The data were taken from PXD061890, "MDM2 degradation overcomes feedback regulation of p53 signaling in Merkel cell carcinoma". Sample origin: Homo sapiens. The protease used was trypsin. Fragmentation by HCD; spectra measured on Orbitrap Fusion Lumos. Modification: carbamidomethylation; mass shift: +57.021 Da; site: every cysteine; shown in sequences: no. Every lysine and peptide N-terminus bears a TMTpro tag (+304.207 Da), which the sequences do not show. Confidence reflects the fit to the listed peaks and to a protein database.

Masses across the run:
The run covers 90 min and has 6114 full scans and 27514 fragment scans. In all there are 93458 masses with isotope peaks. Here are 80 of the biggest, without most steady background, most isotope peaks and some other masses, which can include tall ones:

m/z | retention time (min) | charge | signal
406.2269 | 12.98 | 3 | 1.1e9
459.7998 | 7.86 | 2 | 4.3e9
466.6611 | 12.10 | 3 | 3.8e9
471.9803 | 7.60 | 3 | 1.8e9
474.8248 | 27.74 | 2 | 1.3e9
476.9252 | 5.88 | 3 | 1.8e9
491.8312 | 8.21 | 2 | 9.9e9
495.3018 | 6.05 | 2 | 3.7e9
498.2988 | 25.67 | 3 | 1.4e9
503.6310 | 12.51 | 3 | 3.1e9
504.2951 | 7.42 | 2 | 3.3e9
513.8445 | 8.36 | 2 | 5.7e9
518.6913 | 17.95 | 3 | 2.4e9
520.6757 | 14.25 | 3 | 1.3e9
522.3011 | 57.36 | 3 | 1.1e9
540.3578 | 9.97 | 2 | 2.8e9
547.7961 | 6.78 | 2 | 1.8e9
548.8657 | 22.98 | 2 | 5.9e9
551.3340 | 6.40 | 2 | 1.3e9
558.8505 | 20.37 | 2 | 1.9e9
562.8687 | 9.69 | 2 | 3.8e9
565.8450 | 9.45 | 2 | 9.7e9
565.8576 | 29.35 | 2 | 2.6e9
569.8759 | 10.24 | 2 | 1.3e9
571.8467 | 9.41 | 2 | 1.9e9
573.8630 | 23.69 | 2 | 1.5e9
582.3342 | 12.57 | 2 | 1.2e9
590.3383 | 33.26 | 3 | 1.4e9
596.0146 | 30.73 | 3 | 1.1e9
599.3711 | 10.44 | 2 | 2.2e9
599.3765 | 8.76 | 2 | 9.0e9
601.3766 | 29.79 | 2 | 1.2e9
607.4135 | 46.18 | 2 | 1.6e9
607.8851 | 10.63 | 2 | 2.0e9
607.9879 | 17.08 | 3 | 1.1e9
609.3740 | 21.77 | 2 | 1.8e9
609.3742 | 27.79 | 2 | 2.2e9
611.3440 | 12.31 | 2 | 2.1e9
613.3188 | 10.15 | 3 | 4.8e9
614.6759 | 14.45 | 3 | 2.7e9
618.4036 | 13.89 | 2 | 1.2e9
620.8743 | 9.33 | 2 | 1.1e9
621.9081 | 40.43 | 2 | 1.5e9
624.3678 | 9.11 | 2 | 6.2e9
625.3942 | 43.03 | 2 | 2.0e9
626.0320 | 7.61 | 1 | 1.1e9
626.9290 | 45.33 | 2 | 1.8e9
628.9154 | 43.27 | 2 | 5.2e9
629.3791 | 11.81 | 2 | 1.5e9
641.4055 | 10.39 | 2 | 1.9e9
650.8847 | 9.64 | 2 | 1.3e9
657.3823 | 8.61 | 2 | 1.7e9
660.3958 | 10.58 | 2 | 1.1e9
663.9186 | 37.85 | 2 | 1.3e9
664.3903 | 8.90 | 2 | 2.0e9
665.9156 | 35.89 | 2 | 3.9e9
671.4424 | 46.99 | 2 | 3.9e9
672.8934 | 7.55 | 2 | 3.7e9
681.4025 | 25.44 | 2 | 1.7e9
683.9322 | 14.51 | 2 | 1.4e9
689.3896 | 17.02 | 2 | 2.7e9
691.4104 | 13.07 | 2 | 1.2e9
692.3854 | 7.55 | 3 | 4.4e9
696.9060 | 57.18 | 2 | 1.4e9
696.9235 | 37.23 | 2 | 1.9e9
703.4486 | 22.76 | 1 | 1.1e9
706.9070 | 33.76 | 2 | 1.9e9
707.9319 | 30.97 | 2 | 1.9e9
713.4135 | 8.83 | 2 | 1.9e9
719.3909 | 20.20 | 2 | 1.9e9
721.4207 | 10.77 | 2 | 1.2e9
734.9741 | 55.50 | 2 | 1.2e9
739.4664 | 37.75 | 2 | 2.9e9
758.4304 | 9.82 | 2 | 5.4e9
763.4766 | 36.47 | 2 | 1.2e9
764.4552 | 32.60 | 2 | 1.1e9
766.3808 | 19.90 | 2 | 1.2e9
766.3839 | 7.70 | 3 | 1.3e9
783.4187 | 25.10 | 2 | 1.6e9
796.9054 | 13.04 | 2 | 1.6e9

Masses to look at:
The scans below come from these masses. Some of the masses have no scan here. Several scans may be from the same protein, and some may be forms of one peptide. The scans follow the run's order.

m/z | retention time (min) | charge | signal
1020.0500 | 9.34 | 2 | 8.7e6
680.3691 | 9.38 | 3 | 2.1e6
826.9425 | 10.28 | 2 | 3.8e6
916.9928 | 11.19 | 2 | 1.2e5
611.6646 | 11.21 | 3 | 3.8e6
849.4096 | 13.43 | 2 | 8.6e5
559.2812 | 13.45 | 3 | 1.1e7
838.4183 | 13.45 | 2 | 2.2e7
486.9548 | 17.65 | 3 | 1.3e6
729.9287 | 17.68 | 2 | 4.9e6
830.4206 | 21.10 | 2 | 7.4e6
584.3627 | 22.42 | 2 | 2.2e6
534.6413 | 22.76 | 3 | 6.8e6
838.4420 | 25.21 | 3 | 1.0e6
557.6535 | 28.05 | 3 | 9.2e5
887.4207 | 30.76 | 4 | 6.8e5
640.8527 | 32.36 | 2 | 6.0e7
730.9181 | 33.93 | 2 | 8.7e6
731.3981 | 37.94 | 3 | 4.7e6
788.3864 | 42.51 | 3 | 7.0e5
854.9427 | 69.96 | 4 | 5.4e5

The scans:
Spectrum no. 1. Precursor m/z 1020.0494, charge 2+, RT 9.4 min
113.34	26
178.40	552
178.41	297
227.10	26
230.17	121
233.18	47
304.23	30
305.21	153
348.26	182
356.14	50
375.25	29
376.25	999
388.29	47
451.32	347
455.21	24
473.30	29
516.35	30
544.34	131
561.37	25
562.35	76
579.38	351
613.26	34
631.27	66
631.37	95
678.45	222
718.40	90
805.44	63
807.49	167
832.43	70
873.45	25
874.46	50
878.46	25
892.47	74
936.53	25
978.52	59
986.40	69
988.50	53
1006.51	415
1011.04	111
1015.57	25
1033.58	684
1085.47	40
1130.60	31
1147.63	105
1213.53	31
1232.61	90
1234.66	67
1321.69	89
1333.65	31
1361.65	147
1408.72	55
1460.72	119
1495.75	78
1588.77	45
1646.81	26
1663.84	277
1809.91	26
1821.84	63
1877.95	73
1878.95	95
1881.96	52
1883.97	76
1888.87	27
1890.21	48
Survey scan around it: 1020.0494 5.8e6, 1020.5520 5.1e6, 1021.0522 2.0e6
Ranked matches:
1. APASSSSNPEEVQK (confident)
What each peak is:
227.10	PE internal
305.21	whole tag
348.26	a1
356.14	PEE internal
376.25	b1
451.32	y1
455.21	PEEV internal
473.30	b2
516.35	a3
544.34	b3
561.37	y2-H2O
562.35	y2-NH3
579.38	y2
631.37	b4
678.45	y3
718.40	b5
805.44	b6
807.49	y4
832.43	y13(2+)
874.46	b7-H2O
892.47	b7
936.53	y5
978.52	a8
988.50	b8-H2O
1006.51	b8
1011.04	prec-H2O(2+)
1015.57	y6-H2O
1033.58	y6
1130.60	y7-NH3
1147.63	y7
1232.61	b10
1234.66	y8
1321.69	y9
1333.65	a11
1361.65	b11
1408.72	y10
1460.72	b12
1495.75	y11
1588.77	b13
1646.81	y13-NH3
1663.84	y13

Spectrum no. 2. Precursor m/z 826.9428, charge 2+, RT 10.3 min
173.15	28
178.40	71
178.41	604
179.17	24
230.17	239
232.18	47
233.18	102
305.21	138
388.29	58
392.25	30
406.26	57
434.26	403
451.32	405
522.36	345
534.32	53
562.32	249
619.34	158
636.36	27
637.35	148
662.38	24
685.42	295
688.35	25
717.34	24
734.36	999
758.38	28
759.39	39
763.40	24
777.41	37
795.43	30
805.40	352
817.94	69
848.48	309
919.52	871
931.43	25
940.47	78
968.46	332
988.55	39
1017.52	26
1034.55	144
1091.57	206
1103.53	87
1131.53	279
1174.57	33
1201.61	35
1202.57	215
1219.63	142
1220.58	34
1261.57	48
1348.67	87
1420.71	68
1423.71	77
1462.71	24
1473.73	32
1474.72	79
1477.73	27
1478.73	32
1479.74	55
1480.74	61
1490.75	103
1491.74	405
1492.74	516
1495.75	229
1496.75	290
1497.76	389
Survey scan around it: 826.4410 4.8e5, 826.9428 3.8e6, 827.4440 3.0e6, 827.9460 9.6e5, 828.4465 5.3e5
Ranked matches:
1. EQGN(deam)AYYAK (confident)
What each peak is:
305.21	whole tag
406.26	a1
434.26	b1
451.32	y1
522.36	y2
534.32	a2
562.32	b2
619.34	b3
685.42	y3
717.34	b4-NH3
734.36	b4
777.41	a5
805.40	b5
817.94	prec-H2O(2+)
848.48	y4
919.52	y5
940.47	a6
968.46	b6
1017.52	y6-NH3
1034.55	y6
1091.57	y7
1103.53	a7
1131.53	b7
1174.57	a8
1202.57	b8
1219.63	y8

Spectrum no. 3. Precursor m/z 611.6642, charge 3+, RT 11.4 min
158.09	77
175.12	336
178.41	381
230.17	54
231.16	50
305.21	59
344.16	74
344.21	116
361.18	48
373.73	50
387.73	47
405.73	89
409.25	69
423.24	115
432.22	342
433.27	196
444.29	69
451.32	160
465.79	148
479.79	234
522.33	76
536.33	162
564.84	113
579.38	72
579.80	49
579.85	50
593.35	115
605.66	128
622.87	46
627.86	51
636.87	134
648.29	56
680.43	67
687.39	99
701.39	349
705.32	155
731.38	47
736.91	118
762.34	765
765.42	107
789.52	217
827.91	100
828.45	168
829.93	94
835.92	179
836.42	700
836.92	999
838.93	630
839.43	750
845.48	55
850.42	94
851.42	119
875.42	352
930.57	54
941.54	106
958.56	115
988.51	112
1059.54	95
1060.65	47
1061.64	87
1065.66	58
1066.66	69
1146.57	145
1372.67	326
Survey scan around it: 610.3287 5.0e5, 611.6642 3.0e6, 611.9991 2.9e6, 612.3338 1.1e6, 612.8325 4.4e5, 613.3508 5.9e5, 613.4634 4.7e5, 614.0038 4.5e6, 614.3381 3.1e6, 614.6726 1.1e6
Ranked matches:
1. RPESALLGGSEAGER (confident)
What each peak is:
158.09	y1-NH3
175.12	y1
231.16	b1(2+)
305.21	whole tag
344.16	y3-NH3
344.21	b3(2+)
361.18	y3
387.73	b4(2+)
423.24	b5(2+)
432.22	y4
479.79	b6(2+)
536.33	b7(2+)
564.84	b8(2+)
593.35	b9(2+)
605.66	prec-H2O(3+)
627.86	b10-H2O(2+)
636.87	b10(2+)
648.29	y6
701.39	b11(2+)
705.32	y7
736.91	b12(2+)
762.34	y8
765.42	b13(2+)
828.45	b5-NH3
829.93	b14(2+)
845.48	b5
875.42	y9
930.57	a6
941.54	b6-NH3
958.56	b6
988.51	y10
1059.54	y11
1146.57	y12
1372.67	y14

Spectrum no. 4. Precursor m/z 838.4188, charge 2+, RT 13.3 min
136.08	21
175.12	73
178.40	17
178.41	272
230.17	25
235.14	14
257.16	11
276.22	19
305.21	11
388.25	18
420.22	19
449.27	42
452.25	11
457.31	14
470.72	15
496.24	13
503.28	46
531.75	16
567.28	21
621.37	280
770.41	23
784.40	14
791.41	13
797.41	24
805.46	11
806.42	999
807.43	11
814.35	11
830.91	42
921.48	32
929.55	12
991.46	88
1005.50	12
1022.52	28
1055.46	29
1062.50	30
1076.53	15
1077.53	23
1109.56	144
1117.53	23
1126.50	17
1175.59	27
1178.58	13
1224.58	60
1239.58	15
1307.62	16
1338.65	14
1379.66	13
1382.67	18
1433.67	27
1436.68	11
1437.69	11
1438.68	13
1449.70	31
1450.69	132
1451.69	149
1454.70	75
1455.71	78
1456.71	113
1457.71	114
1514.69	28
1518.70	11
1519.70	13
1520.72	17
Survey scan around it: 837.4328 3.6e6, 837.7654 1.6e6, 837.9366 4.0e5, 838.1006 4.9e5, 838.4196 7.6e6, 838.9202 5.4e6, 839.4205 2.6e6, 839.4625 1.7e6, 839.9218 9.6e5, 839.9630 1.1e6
Ranked matches:
1. M(ox)DSTNADALYVR (confident)
What each peak is:
136.08	Y immonium
175.12	y1
257.16	y2-NH3
305.21	whole tag
420.22	y3-NH3
452.25	b1
503.28	b2-CH4SO
567.28	b2
621.37	y5
806.42	prec-CH4SO(2+)
807.43	y7
921.48	y8
991.46	b7-CH4SO
1005.50	y9-NH3
1022.52	y9
1055.46	b7
1062.50	b8-CH4SO
1109.56	y10
1126.50	b8
1175.59	b9-CH4SO
1224.58	y11
1239.58	b9
1338.65	b10-CH4SO

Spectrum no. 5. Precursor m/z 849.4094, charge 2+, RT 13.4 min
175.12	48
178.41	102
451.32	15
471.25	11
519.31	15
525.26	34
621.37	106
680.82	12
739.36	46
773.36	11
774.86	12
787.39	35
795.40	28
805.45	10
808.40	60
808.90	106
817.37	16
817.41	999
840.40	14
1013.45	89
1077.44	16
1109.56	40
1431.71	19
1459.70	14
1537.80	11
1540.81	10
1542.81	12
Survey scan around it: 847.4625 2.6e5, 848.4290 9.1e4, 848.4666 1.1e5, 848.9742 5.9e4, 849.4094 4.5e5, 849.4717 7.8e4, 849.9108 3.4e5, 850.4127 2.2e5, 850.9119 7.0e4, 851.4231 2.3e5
Ranked matches:
1. M(ox)DSTNADALYVR and a sodium ion in place of a proton (+21.982 Da), position not fixed by the fragments (tentative)
What each peak is:
175.12	y1
525.26	b2-CH4SO
621.37	y5
817.41	prec-CH4SO(2+)
840.40	prec-H2O(2+)
1013.45	b7-CH4SO
1077.44	b7
1109.56	y10
1459.70	b11-CH4SO

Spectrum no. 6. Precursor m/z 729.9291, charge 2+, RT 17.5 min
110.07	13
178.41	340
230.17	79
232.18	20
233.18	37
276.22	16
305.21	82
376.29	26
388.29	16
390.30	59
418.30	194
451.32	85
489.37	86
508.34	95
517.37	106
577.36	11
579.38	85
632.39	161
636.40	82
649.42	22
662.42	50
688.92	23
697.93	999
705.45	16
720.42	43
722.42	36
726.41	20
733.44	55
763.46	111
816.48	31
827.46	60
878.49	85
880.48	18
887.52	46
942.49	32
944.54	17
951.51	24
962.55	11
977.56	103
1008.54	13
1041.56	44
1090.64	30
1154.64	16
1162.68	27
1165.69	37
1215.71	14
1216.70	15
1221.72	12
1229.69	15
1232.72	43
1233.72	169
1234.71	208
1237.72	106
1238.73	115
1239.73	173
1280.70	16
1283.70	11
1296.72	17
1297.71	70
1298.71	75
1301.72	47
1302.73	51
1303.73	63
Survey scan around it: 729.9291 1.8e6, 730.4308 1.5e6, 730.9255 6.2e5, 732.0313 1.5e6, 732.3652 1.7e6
Ranked matches:
1. LVDTM(ox)AGK (confident)
What each peak is:
305.21	whole tag
390.30	a1
418.30	b1
451.32	y1
489.37	a2
508.34	y2
517.37	b2
579.38	y3
632.39	b3
662.42	y4-CH4SO
697.93	prec-CH4SO(2+)
705.45	a4
726.41	y4
733.44	b4
763.46	y5-CH4SO
816.48	b5-CH4SO
827.46	y5
878.49	y6-CH4SO
880.48	b5
887.52	b6-CH4SO
942.49	y6
944.54	b7-CH4SO
951.51	b6
977.56	y7-CH4SO
1008.54	b7
1041.56	y7

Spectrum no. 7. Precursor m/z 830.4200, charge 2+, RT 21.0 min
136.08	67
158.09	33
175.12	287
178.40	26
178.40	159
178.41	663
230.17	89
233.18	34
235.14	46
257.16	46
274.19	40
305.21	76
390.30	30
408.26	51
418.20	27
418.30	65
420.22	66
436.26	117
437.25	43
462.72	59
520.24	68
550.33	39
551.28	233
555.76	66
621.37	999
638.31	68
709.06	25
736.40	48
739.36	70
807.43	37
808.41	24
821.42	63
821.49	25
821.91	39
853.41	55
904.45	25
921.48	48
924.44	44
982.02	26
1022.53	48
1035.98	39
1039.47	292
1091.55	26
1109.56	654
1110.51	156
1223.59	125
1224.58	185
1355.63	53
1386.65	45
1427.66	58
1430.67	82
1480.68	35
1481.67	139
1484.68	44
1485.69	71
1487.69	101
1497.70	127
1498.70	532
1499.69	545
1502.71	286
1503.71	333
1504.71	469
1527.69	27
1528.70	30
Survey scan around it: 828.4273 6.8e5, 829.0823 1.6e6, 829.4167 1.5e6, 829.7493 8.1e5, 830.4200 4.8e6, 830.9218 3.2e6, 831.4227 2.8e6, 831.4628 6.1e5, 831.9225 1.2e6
Compared with scan 4, this peptide measures about 16.00 Da lighter. Recurring here: that scan's y1, y5, y7, y8, y9, y10 and y11. Shifted by that mass: scan 4's b1 to 436.26, b2 to 551.28, b7 to 1039.47, b8 to 1110.51, b9 to 1223.59.
Ranked matches:
1. MDSTNADALYVR (confident)
What each peak is:
136.08	Y immonium
158.09	y1-NH3
175.12	y1
257.16	y2-NH3
274.19	y2
305.21	whole tag
408.26	a1
420.22	y3-NH3
436.26	b1
437.25	y3
550.33	y4
551.28	b2
621.37	y5
638.31	b3
736.40	y6
739.36	b4
807.43	y7
821.42	prec-H2O(2+)
821.91	prec-NH3(2+)
853.41	b5
904.45	y8-NH3
921.48	y8
924.44	b6
1022.53	y9
1039.47	b7
1091.55	y10-H2O
1109.56	y10
1110.51	b8
1223.59	b9
1224.58	y11
1386.65	b10

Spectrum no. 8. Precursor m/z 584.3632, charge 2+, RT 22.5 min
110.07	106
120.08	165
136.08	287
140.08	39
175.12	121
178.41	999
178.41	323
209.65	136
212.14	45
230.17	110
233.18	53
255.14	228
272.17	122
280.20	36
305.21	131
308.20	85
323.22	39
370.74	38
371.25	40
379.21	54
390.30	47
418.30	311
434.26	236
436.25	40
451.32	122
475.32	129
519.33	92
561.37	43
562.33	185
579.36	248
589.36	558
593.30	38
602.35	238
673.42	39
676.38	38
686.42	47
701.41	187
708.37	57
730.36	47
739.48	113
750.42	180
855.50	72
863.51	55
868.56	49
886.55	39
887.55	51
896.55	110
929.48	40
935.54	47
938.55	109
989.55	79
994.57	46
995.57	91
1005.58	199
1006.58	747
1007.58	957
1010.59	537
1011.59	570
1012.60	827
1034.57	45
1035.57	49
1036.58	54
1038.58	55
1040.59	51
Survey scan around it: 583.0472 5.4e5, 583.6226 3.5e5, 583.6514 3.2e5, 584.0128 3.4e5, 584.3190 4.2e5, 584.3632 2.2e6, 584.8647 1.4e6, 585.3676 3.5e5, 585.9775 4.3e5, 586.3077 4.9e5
Ranked matches:
1. LGNPPLPR (confident)
What each peak is:
175.12	y1
255.14	y2-NH3
272.17	y2
305.21	whole tag
308.20	PPL internal
390.30	a1
418.30	b1
475.32	b2
561.37	a3
562.33	y5-NH3
579.36	y5
589.36	b3
676.38	y6-NH3
686.42	b4
750.42	y7
868.56	a6
896.55	b6

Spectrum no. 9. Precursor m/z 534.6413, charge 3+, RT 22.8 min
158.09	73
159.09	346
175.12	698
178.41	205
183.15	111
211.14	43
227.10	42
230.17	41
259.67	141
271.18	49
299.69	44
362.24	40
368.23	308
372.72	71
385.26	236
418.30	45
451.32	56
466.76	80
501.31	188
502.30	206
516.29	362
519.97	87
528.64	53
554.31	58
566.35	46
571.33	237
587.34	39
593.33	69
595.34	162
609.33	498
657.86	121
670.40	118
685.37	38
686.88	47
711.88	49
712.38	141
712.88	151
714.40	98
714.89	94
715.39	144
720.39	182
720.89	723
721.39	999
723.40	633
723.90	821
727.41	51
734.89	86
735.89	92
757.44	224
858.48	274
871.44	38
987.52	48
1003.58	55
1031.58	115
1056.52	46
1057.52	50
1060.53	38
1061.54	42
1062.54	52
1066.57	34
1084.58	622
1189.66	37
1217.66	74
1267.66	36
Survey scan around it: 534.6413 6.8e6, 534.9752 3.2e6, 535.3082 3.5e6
Ranked matches:
1. GRPETSVWPLR (confident)
What each peak is:
158.09	y1-NH3
159.09	W immonium
175.12	y1
183.15	PL-CO internal
211.14	PL internal
227.10	PE internal
259.67	b2(2+)
271.18	y2-NH3
299.69	b3-NH3(2+)
362.24	b1
368.23	y3-NH3
372.72	b4(2+)
385.26	y3
466.76	b6(2+)
501.31	b2-NH3
516.29	b7(2+)
528.64	prec-H2O(3+)
554.31	y4-NH3
571.33	y4
609.33	b8(2+)
657.86	b9(2+)
670.40	y5
714.40	b10(2+)
727.41	b4-NH3
757.44	y6
858.48	y7
987.52	y8
1003.58	a7
1031.58	b7
1066.57	y9-H2O
1084.58	y9
1189.66	a8
1217.66	b8

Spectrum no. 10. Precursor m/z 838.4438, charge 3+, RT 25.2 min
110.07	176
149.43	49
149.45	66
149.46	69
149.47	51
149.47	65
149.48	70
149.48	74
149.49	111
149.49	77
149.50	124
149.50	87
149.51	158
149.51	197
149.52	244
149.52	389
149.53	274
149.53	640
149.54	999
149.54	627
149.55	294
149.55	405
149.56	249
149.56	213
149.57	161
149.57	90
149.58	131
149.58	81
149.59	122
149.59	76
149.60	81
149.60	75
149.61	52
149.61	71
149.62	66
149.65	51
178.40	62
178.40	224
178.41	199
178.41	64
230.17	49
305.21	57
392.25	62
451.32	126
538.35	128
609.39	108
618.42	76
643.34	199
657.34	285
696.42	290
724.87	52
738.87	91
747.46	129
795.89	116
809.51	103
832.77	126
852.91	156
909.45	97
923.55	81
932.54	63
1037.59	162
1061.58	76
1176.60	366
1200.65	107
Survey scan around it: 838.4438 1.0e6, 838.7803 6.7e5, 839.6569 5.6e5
Ranked matches:
1. SLLEGQEDHYNNLSASK (confident)
What each peak is:
110.07	H immonium
305.21	whole tag
392.25	b1
451.32	y1
538.35	y2
609.39	y3
618.42	b3
657.34	b9(2+)
696.42	y4
738.87	b10(2+)
747.46	b4
795.89	b11(2+)
809.51	y5
832.77	prec-NH3(3+)
852.91	b12(2+)
909.45	b13(2+)
923.55	y6
932.54	b6
1037.59	y7
1061.58	b7
1176.60	b8
1200.65	y8

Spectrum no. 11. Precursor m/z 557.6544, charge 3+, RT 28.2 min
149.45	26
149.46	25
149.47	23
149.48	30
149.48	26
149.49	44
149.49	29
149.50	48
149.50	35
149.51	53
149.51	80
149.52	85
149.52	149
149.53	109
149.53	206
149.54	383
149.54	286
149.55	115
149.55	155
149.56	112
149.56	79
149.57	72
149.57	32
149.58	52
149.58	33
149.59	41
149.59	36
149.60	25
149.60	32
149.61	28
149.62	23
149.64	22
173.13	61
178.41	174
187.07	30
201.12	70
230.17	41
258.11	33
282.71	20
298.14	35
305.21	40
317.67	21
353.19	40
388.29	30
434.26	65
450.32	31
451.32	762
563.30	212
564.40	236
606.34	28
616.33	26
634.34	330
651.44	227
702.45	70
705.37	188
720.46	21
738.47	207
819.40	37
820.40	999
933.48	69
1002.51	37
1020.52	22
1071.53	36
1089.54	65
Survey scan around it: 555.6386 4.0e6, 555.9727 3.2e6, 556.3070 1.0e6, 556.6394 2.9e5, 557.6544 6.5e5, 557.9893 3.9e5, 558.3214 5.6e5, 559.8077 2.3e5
Ranked matches:
1. EEAADLSSLK (confident)
What each peak is:
173.13	LS-CO internal
187.07	AD internal
201.12	LS internal
258.11	AAD internal
282.71	y2(2+)
305.21	whole tag
434.26	b1
451.32	y1
563.30	b2
564.40	y2
606.34	a3
616.33	b3-H2O
634.34	b3
651.44	y3
705.37	b4
720.46	y4-H2O
738.47	y4
820.40	b5
933.48	b6
1002.51	b7-H2O
1020.52	b7
1089.54	b8-H2O

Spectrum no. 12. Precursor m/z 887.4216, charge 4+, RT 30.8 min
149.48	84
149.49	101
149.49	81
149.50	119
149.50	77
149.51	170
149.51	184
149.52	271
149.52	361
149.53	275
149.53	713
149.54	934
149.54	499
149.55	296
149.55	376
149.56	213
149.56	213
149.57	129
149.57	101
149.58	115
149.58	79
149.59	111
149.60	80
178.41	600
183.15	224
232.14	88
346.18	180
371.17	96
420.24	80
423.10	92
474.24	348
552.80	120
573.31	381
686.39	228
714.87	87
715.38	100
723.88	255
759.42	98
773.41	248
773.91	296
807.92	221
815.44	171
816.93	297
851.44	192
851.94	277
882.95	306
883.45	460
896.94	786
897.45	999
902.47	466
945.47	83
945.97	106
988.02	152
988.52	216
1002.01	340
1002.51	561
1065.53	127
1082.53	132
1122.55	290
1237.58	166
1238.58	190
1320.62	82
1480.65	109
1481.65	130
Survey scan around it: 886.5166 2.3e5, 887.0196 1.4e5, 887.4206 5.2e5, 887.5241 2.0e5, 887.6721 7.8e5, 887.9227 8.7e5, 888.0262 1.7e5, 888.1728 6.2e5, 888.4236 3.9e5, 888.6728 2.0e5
Ranked matches:
1. DEGATGLRPSGTVSCPICM(ox)DGYSEIVQNGR (confident)
What each peak is:
232.14	y2
346.18	y3
371.17	CPI internal
420.24	b1
423.10	CM(ox)D internal
474.24	y4
552.80	b8(2+)
573.31	y5
686.39	y6
714.87	b12-H2O(2+)
715.38	b12-H2O(2+) isotope
723.88	b12(2+)
773.41	b13(2+)
773.91	b13(2+) isotope
807.92	b14-H2O(2+)
815.44	y7
816.93	b14(2+)
896.94	b15(2+)
897.45	b15(2+) isotope
902.47	y8
945.47	b16(2+)
945.97	b16(2+) isotope
1002.01	b17(2+)
1002.51	b17(2+) isotope
1065.53	y9
1122.55	y10
1237.58	y11
1238.58	y11 isotope
1320.62	y12-CH4SO
1480.65	y13-CH4SO
1481.65	y13-CH4SO isotope

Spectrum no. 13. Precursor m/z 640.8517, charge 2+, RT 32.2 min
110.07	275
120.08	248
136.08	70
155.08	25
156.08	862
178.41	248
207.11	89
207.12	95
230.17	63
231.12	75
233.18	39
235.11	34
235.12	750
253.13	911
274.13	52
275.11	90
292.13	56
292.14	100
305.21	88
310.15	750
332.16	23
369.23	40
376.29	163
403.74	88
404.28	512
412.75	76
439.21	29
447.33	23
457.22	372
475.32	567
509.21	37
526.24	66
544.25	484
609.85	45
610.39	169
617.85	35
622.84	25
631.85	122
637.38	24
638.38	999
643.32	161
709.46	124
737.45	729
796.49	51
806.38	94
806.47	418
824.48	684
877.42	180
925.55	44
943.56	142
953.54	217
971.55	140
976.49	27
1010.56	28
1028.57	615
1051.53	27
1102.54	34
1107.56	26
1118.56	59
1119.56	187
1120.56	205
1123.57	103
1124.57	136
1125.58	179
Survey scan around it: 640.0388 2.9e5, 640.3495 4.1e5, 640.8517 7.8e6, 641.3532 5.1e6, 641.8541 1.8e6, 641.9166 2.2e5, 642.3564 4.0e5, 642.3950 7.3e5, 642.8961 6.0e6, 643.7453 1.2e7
Ranked matches:
1. VAYVSFGPH (confident)
What each peak is:
110.07	H immonium
120.08	F immonium
136.08	Y immonium
155.08	GP internal
156.08	y1
207.11	AY-CO internal
235.11	AY internal
235.12	y2-H2O
253.13	y2
292.13	SFG internal
292.14	y3-H2O
305.21	whole tag
310.15	y3
376.29	a1
404.28	b1
439.21	y8(2+)
447.33	a2
457.22	y4
475.32	b2
526.24	y5-H2O
544.25	y5
610.39	a3
631.85	prec-H2O(2+)
638.38	b3
643.32	y6
709.46	a4
737.45	b4
796.49	a5
806.38	y7
806.47	b5-H2O
824.48	b5
877.42	y8
943.56	a6
953.54	b6-H2O
971.55	b6
1010.56	b7-H2O
1028.57	b7

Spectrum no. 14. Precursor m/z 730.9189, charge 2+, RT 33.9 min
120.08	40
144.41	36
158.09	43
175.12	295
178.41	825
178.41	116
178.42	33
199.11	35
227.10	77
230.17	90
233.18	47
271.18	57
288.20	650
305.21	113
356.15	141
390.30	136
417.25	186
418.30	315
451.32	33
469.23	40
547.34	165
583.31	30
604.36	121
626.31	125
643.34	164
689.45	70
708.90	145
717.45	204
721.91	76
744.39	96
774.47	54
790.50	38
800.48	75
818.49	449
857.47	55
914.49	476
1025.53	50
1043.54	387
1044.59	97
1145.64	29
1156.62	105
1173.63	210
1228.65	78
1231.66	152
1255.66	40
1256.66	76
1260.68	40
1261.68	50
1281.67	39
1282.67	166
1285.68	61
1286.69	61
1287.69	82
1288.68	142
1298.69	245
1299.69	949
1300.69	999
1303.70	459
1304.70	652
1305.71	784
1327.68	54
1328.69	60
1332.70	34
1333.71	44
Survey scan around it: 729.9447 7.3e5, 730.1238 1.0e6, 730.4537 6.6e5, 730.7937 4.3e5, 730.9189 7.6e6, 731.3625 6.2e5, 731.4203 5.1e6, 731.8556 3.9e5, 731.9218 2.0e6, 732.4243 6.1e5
Ranked matches:
1. IEGLTPEEIR (confident)
What each peak is:
158.09	y1-NH3
175.12	y1
271.18	y2-NH3
288.20	y2
305.21	whole tag
356.15	PEE internal
390.30	a1
417.25	y3
418.30	b1
469.23	PEEI internal
547.34	b2
604.36	b3
626.31	y5-NH3
643.34	y5
689.45	a4
717.45	b4
721.91	prec-H2O(2+)
744.39	y6
790.50	a5
800.48	b5-H2O
818.49	b5
857.47	y7
914.49	y8
1025.53	y9-H2O
1043.54	y9
1044.59	b7
1145.64	a8
1173.63	b8

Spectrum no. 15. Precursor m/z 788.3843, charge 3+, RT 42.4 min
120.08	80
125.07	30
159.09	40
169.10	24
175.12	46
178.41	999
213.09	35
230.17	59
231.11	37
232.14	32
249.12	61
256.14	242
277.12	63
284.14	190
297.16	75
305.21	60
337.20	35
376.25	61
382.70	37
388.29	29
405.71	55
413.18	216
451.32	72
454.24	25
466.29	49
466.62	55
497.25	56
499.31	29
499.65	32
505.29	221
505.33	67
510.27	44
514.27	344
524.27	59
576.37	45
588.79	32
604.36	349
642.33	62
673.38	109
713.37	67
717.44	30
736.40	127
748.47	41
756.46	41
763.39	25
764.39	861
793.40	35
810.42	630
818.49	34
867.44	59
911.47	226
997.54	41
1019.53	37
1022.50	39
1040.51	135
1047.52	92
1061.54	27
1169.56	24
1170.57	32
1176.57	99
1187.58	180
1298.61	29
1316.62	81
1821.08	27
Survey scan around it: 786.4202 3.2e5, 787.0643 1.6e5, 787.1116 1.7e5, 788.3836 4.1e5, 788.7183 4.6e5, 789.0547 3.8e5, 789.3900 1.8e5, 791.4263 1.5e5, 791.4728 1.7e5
Ranked matches:
1. AEVCPWEFETPAQPNAGR (confident)
What each peak is:
120.08	F immonium
159.09	W immonium
169.10	PA internal
175.12	y1
232.14	y2
249.12	y5-NH3(2+)
256.14	PW-CO internal
277.12	EF internal
284.14	PW internal
297.16	PAQ internal
305.21	whole tag
376.25	b1
405.71	y8(2+)
413.18	PWE internal
497.25	y5-NH3
505.29	b2
514.27	y5
576.37	a3
604.36	b3
642.33	y6
713.37	y7
736.40	a4
764.39	b4
793.40	y8-NH3
810.42	y8
911.47	y9
1019.53	a6
1022.50	y10-H2O
1040.51	y10
1047.52	b6
1169.56	y11-H2O
1170.57	y11-H2O isotope
1176.57	b7
1187.58	y11
1298.61	y12-H2O
1316.62	y12

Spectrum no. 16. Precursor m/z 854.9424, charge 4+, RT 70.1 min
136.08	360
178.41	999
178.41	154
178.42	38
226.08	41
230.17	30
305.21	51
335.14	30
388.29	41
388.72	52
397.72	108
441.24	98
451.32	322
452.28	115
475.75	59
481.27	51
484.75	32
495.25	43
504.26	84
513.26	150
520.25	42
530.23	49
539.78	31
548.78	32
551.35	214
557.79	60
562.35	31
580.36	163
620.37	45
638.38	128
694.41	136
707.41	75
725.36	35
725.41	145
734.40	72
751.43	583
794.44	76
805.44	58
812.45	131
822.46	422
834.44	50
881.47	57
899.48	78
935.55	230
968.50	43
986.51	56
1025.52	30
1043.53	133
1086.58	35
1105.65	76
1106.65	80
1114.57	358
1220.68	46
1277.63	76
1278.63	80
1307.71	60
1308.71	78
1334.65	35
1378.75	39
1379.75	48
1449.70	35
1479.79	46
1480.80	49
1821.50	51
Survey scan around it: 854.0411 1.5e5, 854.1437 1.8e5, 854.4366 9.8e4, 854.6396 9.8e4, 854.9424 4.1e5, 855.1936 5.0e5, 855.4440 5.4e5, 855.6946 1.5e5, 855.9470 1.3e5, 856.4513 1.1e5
Ranked matches:
1. FVSSSSSGAYGGGYGGVLTASDGLLAGNEK (confident)
What each peak is:
136.08	Y immonium
305.21	whole tag
335.14	YGGG internal
451.32	y1
452.28	b1
551.35	b2
562.35	y2-H2O
580.36	y2
620.37	b3-H2O
638.38	b3
694.41	y3
707.41	b4-H2O
725.41	b4
734.40	y4-NH3
751.43	y4
794.44	b5-H2O
805.44	y5-NH3
812.45	b5
822.46	y5
881.47	b6-H2O
899.48	b6
935.55	y6
968.50	b7-H2O
986.51	b7
1025.52	b8-H2O
1043.53	b8
1086.58	a9
1105.65	y8
1106.65	y8 isotope
1114.57	b9
1220.68	y9
1277.63	b10
1278.63	b10 isotope
1307.71	y10
1308.71	y10 isotope
1334.65	b11
1378.75	y11
1379.75	y11 isotope
1479.79	y12
1480.80	y12 isotope

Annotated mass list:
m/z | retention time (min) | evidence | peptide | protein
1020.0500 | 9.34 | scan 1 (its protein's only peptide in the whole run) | APASSSSNPEEVQK | SLC4A1AP (rests on one peptide)
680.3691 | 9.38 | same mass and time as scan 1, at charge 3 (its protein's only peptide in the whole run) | APASSSSNPEEVQK | SLC4A1AP (rests on one peptide)
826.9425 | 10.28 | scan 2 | EQGN(deam)AYYAK | DNAJC7
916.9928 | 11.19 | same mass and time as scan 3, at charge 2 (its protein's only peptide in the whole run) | RPESALLGGSEAGER | VGF (rests on one peptide)
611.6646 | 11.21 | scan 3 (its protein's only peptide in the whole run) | RPESALLGGSEAGER | VGF (rests on one peptide)
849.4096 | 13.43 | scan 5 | M(ox)DSTNADALYVR plus a sodium ion in place of a proton (+21.982 Da), site not determined (only a guess) | DNAJC7, if the peptide is right
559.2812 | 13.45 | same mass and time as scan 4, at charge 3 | M(ox)DSTNADALYVR | DNAJC7
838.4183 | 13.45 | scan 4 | M(ox)DSTNADALYVR | DNAJC7
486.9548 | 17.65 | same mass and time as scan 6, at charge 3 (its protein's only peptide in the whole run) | LVDTM(ox)AGK | MED23 (rests on one peptide)
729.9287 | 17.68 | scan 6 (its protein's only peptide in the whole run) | LVDTM(ox)AGK | MED23 (rests on one peptide)
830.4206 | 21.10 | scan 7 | MDSTNADALYVR | DNAJC7
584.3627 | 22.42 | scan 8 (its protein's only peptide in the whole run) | LGNPPLPR | FAM120C (rests on one peptide)
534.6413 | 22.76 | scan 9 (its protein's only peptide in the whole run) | GRPETSVWPLR | ZBTB10 (rests on one peptide)
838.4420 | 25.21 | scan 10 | SLLEGQEDHYNNLSASK | KRT19 (or a close relative)
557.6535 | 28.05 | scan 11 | EEAADLSSLK | PRXL2A
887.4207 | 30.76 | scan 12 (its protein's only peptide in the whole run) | DEGATGLRPSGTVSCPICM(ox)DGYSEIVQNGR | RNF4 (rests on one peptide)
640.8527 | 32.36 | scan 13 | VAYVSFGPH | RPL14
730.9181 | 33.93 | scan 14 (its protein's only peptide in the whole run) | IEGLTPEEIR | KATNA1 (rests on one peptide)
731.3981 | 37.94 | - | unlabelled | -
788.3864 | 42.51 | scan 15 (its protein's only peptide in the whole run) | AEVCPWEFETPAQPNAGR | GPR158 (rests on one peptide)
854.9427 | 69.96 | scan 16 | FVSSSSSGAYGGGYGGVLTASDGLLAGNEK | KRT19 (or a close relative)

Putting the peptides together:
- Scans 2, 4 and 7: 2 peptides of DnaJ homolog subfamily C member 7 (DNAJC7, Q99615). These scans cover residues 33-41 and 205-216 of its 494 residues. Scan 5 may belong here too.
- Scans 10 and 16: 2 peptides of Keratin, type I cytoskeletal 19 (KRT19, P08727). These scans cover residues 52-81 and 382-398 of its 400 residues.